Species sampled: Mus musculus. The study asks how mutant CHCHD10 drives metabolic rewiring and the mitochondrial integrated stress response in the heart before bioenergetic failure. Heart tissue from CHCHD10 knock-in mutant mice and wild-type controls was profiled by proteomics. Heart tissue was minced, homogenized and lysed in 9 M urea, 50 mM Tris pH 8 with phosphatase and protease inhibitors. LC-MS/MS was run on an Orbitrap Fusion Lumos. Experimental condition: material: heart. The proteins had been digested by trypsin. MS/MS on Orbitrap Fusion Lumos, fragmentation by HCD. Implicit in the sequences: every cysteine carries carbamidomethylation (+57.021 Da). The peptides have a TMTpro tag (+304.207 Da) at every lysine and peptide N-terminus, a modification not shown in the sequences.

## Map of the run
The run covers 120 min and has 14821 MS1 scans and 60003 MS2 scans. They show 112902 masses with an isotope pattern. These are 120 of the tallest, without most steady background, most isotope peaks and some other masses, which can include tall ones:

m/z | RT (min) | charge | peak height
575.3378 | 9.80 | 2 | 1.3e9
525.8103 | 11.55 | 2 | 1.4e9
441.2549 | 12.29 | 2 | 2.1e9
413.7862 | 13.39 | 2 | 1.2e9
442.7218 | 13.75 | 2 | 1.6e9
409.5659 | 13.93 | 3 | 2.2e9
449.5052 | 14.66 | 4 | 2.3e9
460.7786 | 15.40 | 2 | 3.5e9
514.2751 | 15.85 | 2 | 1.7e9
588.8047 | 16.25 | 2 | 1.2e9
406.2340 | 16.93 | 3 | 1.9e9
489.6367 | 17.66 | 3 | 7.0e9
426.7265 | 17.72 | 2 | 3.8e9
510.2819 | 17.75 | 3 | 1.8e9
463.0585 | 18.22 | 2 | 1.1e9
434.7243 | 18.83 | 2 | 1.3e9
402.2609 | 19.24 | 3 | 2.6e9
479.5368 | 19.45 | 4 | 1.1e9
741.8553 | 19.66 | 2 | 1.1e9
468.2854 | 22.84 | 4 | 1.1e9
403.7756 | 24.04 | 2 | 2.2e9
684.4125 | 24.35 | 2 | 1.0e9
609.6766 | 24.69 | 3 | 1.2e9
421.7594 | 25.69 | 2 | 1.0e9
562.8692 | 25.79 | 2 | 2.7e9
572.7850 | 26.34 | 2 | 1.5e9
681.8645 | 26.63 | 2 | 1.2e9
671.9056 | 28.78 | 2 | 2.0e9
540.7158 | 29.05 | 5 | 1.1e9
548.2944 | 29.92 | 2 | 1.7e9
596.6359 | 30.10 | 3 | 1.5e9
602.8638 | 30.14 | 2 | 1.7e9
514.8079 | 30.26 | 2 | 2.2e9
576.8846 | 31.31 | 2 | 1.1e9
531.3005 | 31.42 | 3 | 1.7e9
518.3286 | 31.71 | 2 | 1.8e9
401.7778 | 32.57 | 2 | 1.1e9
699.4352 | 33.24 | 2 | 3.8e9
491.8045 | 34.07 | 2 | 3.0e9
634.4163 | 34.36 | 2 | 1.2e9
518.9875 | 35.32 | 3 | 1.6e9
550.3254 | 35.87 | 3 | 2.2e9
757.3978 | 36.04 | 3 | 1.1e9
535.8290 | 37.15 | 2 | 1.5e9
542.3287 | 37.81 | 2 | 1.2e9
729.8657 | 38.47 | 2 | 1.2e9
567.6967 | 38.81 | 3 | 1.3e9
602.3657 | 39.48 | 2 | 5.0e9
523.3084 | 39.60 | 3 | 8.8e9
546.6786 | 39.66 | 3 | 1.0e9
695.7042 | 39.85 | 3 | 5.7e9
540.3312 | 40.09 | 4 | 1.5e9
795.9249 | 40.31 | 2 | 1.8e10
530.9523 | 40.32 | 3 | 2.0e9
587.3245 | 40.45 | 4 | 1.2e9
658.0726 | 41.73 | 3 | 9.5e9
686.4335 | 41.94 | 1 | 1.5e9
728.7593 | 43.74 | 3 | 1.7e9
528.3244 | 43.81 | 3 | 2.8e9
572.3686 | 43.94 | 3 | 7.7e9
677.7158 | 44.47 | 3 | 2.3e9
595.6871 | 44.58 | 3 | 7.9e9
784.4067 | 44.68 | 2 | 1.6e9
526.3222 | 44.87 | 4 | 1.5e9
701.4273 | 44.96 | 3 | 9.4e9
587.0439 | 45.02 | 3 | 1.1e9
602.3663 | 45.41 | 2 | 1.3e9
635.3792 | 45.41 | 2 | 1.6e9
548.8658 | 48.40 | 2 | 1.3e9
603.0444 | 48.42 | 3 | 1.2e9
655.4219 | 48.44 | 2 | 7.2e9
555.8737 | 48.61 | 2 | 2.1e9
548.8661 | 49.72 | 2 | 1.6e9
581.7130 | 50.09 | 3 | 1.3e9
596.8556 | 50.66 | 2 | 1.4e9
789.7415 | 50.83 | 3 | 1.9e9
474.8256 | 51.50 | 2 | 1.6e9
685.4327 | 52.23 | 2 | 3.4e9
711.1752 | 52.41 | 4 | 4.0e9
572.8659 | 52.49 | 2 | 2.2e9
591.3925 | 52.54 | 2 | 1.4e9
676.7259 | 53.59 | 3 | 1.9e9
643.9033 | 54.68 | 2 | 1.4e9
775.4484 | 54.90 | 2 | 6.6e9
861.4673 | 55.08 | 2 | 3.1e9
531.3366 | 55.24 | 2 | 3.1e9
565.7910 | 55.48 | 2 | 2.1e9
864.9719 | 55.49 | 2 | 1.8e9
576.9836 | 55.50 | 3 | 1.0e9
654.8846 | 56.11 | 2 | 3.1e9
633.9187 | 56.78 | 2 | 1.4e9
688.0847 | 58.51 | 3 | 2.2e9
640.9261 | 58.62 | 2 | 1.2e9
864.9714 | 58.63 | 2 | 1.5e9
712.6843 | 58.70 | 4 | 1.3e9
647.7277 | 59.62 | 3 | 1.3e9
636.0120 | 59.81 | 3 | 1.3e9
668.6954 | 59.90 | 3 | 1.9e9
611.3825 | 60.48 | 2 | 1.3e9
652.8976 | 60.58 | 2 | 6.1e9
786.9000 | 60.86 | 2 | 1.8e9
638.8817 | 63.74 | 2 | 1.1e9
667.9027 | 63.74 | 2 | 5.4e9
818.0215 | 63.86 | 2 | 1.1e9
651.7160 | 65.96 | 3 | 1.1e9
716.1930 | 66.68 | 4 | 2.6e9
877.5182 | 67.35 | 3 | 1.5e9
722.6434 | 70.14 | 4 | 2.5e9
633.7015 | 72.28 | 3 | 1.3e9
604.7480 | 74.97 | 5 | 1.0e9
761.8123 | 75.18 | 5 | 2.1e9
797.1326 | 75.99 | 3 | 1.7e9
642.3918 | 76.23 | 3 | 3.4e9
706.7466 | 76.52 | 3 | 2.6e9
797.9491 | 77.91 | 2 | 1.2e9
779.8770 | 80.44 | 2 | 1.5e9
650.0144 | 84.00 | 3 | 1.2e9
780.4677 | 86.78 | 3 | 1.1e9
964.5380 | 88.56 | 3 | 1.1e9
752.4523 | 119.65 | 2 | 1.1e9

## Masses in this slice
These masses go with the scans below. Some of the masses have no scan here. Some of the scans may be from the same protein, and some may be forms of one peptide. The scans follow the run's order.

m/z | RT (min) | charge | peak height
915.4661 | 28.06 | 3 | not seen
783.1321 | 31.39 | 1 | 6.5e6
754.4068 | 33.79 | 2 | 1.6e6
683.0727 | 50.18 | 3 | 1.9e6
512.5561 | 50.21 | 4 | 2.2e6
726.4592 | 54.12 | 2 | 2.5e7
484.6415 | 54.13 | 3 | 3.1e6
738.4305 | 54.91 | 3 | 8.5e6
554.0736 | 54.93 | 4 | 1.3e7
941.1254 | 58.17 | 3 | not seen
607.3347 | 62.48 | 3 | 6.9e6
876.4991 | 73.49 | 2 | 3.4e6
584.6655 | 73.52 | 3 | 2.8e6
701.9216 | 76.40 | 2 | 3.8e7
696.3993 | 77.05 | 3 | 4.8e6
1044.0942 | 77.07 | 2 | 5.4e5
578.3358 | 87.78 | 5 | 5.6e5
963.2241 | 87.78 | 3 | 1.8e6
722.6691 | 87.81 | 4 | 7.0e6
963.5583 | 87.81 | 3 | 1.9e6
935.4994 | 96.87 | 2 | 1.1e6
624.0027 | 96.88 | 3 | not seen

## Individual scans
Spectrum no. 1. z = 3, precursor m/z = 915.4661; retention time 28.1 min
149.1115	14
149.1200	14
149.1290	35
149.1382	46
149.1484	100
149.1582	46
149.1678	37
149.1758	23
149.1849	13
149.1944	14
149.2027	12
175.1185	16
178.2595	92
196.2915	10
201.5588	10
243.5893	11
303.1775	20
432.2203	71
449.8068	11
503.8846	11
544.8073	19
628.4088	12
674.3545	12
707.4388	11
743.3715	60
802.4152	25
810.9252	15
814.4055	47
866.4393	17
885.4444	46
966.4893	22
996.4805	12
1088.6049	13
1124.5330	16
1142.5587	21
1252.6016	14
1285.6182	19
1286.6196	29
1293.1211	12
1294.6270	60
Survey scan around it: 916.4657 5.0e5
Best candidate: ALRDQAEVCQQQQAAPVDEAGR - probable
Assignments: 175.1185 y1, 303.1775 y3, 432.2203 y4, 743.3715 y7, 814.4055 y8, 885.4444 y9, 1088.6049 b7, 544.8073 b7++, 674.3545 b9++, 802.4152 b11++, 866.4393 b12++, 1285.6182 b21++, 996.4805 y10-NH3, 1124.5330 y11-NH3, 1252.6016 y12-NH3, 628.4088 b3-NH3

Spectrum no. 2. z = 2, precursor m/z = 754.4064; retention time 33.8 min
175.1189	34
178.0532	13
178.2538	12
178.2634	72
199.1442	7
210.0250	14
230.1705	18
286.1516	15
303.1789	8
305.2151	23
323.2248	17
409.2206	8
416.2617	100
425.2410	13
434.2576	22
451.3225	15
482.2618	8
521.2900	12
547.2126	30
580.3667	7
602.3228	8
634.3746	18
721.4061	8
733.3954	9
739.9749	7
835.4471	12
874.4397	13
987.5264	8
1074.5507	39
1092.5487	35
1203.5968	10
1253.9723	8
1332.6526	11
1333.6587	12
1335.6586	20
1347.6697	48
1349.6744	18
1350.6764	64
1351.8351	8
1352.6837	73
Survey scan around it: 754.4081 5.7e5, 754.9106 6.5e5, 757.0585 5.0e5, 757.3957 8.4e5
Best candidate: ESLSNAADLQR - secure
Assignments: 175.1189 y1, 303.1789 y2, 416.2617 y3, 602.3228 y5, 874.4397 y8, 987.5264 y9, 1074.5507 y10, 434.2576 b1, 521.2900 b2, 634.3746 b3, 721.4061 b4, 835.4471 b5, 1092.5487 b8, 286.1516 y2-NH3, 305.2151 tag ion

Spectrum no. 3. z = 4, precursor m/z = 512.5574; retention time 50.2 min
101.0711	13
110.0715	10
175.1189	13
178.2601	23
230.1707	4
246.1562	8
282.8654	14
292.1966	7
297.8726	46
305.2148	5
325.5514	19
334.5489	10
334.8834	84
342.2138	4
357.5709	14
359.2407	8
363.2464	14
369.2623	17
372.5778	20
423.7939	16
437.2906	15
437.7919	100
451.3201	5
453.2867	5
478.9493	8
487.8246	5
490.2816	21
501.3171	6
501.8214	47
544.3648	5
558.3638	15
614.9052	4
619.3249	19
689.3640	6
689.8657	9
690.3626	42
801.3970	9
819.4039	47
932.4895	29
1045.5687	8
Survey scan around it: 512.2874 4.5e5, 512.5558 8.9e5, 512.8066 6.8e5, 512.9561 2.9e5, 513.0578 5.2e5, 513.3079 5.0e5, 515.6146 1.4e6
Best candidate: KHQLLEAEMLAR - secure
Assignments: 175.1189 y1, 246.1562 y2, 359.2407 y3, 490.2816 y4, 619.3249 y5, 690.3626 y6, 819.4039 y7, 932.4895 y8, 1045.5687 y9, 369.2623 b1++, 437.7919 b2++, 292.1966 b2+++, 501.8214 b3++, 334.8834 b3+++, 558.3638 b4++, 372.5778 b4+++, 614.9052 b5++, 453.2867 b6+++, 342.2138 y3-NH3, 801.3970 y7-H2O, 101.0711 Imm-Q, 110.0715 Imm-H, 305.2148 tag ion

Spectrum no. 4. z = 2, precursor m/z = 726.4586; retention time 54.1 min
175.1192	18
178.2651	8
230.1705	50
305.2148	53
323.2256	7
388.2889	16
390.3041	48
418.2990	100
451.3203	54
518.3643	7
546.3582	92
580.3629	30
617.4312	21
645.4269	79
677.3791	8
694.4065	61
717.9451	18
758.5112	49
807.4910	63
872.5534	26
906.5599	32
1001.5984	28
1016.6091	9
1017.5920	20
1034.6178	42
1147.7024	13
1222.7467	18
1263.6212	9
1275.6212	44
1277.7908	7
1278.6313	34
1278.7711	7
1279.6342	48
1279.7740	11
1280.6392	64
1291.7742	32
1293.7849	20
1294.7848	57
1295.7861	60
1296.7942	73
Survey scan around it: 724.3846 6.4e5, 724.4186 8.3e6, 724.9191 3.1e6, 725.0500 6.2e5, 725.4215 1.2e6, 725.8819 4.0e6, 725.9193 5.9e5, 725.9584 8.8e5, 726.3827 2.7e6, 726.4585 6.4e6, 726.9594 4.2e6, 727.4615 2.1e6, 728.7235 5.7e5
Best candidate: IQVLNEK - secure
Assignments: 451.3203 y1, 580.3629 y2, 694.4065 y3, 807.4910 y4, 906.5599 y5, 1034.6178 y6, 418.2990 b1, 546.3582 b2, 645.4269 b3, 758.5112 b4, 872.5534 b5, 1001.5984 b6, 677.3791 y3-NH3, 1016.6091 y6-H2O, 1017.5920 y6-NH3, 390.3041 a1, 518.3643 a2, 617.4312 a3, 717.9451 p-NH3++, 305.2148 tag ion

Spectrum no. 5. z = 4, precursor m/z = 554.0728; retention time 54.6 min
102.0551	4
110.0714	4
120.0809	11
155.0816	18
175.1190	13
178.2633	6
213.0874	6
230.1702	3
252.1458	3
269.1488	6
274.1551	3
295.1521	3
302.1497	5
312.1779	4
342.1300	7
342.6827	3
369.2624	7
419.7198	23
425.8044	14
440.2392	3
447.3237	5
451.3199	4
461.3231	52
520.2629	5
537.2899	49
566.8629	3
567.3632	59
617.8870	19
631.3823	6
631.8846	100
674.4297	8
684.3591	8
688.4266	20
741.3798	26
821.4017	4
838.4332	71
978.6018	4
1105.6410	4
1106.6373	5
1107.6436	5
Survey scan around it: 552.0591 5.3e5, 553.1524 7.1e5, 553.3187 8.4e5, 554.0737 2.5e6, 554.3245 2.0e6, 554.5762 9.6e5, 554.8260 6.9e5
Best candidate: KLAPDELPGFPQHR - secure
Assignments: 175.1190 y1, 312.1779 y2, 440.2392 y3, 537.2899 y4, 269.1488 y4++, 684.3591 y5, 342.6827 y5++, 741.3798 y6, 838.4332 y7, 419.7198 y7++, 369.2624 b1++, 425.8044 b2++, 461.3231 b3++, 567.3632 b5++, 631.8846 b6++, 688.4266 b7++, 295.1521 y2-NH3, 520.2629 y4-NH3, 821.4017 y7-NH3, 155.0816 internal-PG, 213.0874 internal-PD, 302.1497 internal-PGF, 342.1300 internal-PDE, 102.0551 Imm-E, 110.0714 Imm-H, 120.0809 Imm-F

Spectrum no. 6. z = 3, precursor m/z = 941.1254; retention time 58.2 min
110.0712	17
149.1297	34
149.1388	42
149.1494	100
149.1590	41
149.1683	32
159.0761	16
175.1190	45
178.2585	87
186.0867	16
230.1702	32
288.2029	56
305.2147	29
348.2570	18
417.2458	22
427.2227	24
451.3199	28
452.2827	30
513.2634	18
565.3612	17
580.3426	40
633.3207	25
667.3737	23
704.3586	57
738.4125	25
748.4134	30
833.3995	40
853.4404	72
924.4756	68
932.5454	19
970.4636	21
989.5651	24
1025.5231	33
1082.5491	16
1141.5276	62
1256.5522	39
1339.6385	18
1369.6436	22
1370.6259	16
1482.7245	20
Best candidate: FQSADATGQELLDGNHEASEEIR - secure
Assignments: 175.1190 y1, 288.2029 y2, 417.2458 y3, 633.3207 y5, 704.3586 y6, 833.3995 y7, 970.4636 y8, 1141.5276 y10, 1256.5522 y11, 1369.6436 y12, 1482.7245 y13, 452.2827 b1, 580.3426 b2, 667.3737 b3, 738.4125 b4, 853.4404 b5, 924.4756 b6, 1025.5231 b7, 1082.5491 b8, 1339.6385 b10, 159.0761 internal-SA, 186.0867 internal-GQ, 110.0712 Imm-H, 305.2147 tag ion

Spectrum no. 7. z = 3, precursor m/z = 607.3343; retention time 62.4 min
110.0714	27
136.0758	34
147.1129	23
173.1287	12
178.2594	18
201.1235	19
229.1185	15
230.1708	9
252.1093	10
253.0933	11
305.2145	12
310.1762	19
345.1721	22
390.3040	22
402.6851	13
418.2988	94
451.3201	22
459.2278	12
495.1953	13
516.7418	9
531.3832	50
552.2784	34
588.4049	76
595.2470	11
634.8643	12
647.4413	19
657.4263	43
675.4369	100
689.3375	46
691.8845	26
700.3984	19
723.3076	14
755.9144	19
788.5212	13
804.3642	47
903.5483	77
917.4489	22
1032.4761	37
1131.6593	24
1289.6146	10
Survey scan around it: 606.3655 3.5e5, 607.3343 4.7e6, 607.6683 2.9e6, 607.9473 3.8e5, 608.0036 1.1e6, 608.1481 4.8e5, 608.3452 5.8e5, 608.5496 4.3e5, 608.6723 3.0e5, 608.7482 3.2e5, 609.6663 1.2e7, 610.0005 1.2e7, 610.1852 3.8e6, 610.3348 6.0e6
Best candidate: none found

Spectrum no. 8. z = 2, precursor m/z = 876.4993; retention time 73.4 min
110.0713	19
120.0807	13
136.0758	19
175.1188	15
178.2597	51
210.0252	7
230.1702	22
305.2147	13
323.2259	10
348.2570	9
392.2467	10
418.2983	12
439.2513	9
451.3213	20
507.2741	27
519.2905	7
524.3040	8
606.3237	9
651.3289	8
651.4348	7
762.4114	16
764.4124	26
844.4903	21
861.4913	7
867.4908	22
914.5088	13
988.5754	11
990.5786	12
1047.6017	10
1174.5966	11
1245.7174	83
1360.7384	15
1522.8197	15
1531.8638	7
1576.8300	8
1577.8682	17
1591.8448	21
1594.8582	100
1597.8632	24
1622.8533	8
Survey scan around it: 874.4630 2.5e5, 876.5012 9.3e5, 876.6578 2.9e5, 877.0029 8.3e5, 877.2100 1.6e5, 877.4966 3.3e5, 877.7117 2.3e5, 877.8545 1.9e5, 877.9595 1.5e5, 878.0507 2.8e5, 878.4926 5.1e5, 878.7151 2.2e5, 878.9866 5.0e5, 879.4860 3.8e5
Best candidate: SDGSLLLGVSSLSGR - secure
Assignments: 175.1188 y1, 519.2905 y5, 606.3237 y6, 762.4114 y8, 988.5754 y10, 1245.7174 y13, 1360.7384 y14, 392.2467 b1, 507.2741 b2, 651.3289 b4, 764.4124 b5, 990.5786 b7, 1047.6017 b8, 1577.8682 b14, 867.4908 p-H2O++, 305.2147 tag ion

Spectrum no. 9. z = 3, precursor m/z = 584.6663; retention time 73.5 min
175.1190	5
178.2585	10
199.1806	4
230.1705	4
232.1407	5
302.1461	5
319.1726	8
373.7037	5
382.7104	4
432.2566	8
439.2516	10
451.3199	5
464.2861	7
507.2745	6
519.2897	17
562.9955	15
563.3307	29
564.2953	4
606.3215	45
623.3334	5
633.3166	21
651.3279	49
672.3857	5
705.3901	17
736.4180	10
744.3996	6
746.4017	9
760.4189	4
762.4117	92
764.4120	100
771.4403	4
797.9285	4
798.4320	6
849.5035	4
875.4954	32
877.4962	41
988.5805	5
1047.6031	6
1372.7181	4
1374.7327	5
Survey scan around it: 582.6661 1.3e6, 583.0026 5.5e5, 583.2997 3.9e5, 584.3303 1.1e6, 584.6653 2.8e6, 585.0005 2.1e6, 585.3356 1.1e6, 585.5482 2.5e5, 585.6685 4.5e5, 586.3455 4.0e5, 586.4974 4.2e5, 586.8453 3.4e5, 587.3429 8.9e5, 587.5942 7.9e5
Same neutral mass as scan 8, at another charge and at about the same time. Shared peaks include that scan's b4, b5, b8, y1, y5, y6, y8 and y10.
Best candidate: SDGSLLLGVSSLSGR - secure
Assignments: 175.1190 y1, 232.1407 y2, 319.1726 y3, 432.2566 y4, 519.2897 y5, 606.3215 y6, 705.3901 y7, 762.4117 y8, 875.4954 y9, 988.5805 y10, 507.2745 b2, 564.2953 b3, 651.3279 b4, 764.4120 b5, 877.4962 b6, 1047.6031 b8, 302.1461 y3-NH3, 744.3996 y8-H2O, 633.3166 b4-H2O, 746.4017 b5-H2O, 623.3334 a4, 736.4180 a5, 849.5035 a6

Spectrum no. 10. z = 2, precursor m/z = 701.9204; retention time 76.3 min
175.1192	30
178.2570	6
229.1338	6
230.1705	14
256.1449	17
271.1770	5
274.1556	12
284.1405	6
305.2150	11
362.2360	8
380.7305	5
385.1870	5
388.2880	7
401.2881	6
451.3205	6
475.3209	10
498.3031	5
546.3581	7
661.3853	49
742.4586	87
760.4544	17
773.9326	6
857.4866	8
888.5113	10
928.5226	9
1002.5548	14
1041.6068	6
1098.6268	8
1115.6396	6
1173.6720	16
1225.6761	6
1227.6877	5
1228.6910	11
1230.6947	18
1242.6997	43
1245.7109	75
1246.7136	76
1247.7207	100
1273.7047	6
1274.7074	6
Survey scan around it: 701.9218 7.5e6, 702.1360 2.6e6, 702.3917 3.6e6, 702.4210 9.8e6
Best candidate: GLADVQNLLR - secure
Assignments: 175.1192 y1, 401.2881 y3, 742.4586 y6, 857.4866 y7, 928.5226 y8, 1041.6068 y9, 362.2360 b1, 475.3209 b2, 546.3581 b3, 661.3853 b4, 760.4544 b5, 888.5113 b6, 1002.5548 b7, 1115.6396 b8, 271.1770 y2-NH3, 498.3031 y4-NH3, 305.2150 tag ion

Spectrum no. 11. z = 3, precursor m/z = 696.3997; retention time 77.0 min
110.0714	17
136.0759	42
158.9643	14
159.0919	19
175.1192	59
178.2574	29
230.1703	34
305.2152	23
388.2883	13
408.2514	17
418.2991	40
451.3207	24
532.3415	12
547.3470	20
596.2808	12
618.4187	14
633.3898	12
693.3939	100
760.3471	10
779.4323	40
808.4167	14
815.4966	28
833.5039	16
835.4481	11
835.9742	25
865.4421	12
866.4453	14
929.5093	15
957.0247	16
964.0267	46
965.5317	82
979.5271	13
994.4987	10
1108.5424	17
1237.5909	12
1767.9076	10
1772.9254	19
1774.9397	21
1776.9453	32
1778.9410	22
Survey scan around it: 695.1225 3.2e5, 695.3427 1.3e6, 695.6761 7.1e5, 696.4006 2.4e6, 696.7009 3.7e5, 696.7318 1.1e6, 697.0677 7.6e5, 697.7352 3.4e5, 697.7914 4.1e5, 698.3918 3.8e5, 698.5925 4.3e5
Best candidate: LKENWDYLLER - secure
Assignments: 175.1192 y1, 693.3939 y5, 808.4167 y6, 994.4987 y7, 1108.5424 y8, 1237.5909 y9, 835.4481 y10++, 418.2991 b1, 547.3470 b4++, 779.4323 b7++, 835.9742 b8++, 136.0759 Imm-Y, 159.0919 Imm-W, 305.2152 tag ion

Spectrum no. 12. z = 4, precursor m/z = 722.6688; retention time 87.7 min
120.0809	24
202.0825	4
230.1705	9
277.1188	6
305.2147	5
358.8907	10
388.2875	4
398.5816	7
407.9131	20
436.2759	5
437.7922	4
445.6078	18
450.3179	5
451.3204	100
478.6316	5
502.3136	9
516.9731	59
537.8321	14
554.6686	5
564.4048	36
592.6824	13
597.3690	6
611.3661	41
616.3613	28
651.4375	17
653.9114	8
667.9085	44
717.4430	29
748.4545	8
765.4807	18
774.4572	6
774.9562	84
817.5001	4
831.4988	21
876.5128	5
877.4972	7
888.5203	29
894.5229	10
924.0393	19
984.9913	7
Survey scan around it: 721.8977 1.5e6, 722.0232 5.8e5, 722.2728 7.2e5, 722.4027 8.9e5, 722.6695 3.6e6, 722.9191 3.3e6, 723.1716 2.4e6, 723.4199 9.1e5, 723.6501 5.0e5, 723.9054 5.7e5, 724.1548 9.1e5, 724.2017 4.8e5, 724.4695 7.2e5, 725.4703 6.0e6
Best candidate: KHEAFLVDLNAFENSIK - secure
Assignments: 451.3204 y1, 564.4048 y2, 651.4375 y3, 765.4807 y4, 894.5229 y5, 437.7922 b2++, 502.3136 b3++, 537.8321 b4++, 358.8907 b4+++, 611.3661 b5++, 407.9131 b5+++, 667.9085 b6++, 445.6078 b6+++, 717.4430 b7++, 478.6316 b7+++, 774.9562 b8++, 516.9731 b8+++, 831.4988 b9++, 554.6686 b9+++, 888.5203 b10++, 592.6824 b10+++, 924.0393 b11++, 616.3613 b11+++, 748.4545 y4-NH3, 876.5128 y5-H2O, 877.4972 y5-NH3, 202.0825 internal-NS, 277.1188 internal-FE, 120.0809 Imm-F, 305.2147 tag ion

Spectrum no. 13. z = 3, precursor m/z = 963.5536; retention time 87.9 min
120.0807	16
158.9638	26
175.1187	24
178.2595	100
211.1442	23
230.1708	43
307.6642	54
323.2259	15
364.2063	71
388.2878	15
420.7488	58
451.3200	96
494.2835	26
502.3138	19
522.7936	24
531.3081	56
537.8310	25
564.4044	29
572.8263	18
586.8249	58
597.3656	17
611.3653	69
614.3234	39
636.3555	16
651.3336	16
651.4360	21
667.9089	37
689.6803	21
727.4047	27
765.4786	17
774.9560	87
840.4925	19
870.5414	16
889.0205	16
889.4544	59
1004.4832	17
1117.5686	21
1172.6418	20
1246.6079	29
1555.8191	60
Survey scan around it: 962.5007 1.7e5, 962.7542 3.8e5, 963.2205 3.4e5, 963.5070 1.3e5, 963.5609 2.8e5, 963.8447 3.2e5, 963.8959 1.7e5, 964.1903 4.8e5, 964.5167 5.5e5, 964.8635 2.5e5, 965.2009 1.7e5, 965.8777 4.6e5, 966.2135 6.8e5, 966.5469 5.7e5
Against scan 12, this peptide measures about 0.99 Da heavier. The peaks in common include scan 12's b4++, b5++, b6++, b8++, y1, y2, y3 and y4.
Best candidate: KHEAFLVDLN[Deamidated]AFENSIK - favoured or KHEAFLVDLNAFENSIK at M+1 - outside chance
A deamidated peptide is hard to tell from a heavier isotope of the unmodified one.
Assignments (best match): 451.3200 y1, 564.4044 y2, 651.4360 y3, 765.4786 y4, 502.3138 b3++, 537.8310 b4++, 611.3653 b5++, 667.9089 b6++, 774.9560 b8++, 120.0807 Imm-F

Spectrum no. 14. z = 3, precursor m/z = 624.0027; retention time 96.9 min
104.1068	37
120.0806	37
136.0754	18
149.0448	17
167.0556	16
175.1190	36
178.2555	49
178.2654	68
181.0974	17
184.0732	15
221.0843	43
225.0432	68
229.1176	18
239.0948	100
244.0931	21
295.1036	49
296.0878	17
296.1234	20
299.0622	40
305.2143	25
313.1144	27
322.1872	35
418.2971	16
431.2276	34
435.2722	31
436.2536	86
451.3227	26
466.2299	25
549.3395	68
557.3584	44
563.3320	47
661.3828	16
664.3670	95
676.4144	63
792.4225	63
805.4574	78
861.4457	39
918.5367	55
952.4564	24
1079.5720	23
Best candidate: MLDQCLELQLFR - secure
Assignments: 175.1190 y1, 322.1872 y2, 435.2722 y3, 563.3320 y4, 676.4144 y5, 805.4574 y6, 918.5367 y7, 436.2536 b1, 549.3395 b2, 664.3670 b3, 792.4225 b4, 952.4564 b5, 229.1176 internal-LD, 244.0931 internal-DQ, 120.0806 Imm-F, 305.2143 tag ion

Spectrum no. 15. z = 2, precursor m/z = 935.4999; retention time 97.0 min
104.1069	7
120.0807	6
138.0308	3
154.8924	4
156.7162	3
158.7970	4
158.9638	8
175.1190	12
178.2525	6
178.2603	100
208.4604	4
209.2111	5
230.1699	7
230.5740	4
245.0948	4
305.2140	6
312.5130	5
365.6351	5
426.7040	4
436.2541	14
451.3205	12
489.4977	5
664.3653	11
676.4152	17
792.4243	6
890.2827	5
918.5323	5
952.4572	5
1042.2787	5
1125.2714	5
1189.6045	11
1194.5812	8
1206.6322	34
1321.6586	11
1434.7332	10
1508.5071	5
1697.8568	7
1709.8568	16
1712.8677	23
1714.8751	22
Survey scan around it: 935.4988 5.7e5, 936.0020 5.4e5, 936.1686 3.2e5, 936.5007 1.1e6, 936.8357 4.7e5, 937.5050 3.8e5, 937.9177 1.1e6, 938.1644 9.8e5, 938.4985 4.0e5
Same neutral mass as scan 14, in a different charge state and at about the same time. Shared peaks include scan 14's b1, b3, b4, b5, y1, y5 and y7.
Best candidate: MLDQCLELQLFR - secure
Assignments: 175.1190 y1, 676.4152 y5, 918.5323 y7, 1206.6322 y9, 1321.6586 y10, 1434.7332 y11, 436.2541 b1, 664.3653 b3, 792.4243 b4, 952.4572 b5, 1194.5812 b7, 1189.6045 y9-NH3, 120.0807 Imm-F, 305.2140 tag ion

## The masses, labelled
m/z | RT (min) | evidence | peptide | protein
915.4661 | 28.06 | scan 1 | ALRDQAEVCQQQQAAPVDEAGR | Spta1
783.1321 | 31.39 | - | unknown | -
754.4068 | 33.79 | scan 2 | ESLSNAADLQR | Spta1
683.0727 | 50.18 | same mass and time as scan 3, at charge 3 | KHQLLEAEMLAR | Spta1
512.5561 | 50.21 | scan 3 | KHQLLEAEMLAR | Spta1
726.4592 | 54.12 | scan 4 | IQVLNEK | Spta1
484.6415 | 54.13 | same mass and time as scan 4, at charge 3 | IQVLNEK | Spta1
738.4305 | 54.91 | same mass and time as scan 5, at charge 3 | KLAPDELPGFPQHR | Spta1
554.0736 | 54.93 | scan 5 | KLAPDELPGFPQHR | Spta1
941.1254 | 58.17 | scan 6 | FQSADATGQELLDGNHEASEEIR | Spta1
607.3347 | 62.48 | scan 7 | unknown | -
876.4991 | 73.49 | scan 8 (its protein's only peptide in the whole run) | SDGSLLLGVSSLSGR | Wdr77 (rests on one peptide)
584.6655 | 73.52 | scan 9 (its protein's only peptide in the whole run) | SDGSLLLGVSSLSGR | Wdr77 (rests on one peptide)
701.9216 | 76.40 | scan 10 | GLADVQNLLR | Spta1
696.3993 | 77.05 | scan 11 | LKENWDYLLER | Spta1
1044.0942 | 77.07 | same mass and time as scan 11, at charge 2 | LKENWDYLLER | Spta1
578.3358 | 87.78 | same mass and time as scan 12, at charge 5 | KHEAFLVDLNAFENSIK | Spta1
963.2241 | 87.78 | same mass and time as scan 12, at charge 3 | KHEAFLVDLNAFENSIK | Spta1
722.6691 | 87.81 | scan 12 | KHEAFLVDLNAFENSIK | Spta1
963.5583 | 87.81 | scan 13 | KHEAFLVDLN[Deamidated]AFENSIK (uncertain) | Spta1
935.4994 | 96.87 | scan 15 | MLDQCLELQLFR | Spta1
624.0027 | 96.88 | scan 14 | MLDQCLELQLFR | Spta1

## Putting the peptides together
- Scans 1, 2, 3, 4, 5, 6, 10, 11, 12, 13, 14 and 15: 10 peptides of Spectrin alpha chain, erythrocytic 1 (Spta1, P08032). These scans cover residues 256-266, 424-446, 716-725, 938-976, 1031-1044, 1388-1399, 1583-1593, 1646-1657 and 1899-1905 of its 2415 residues.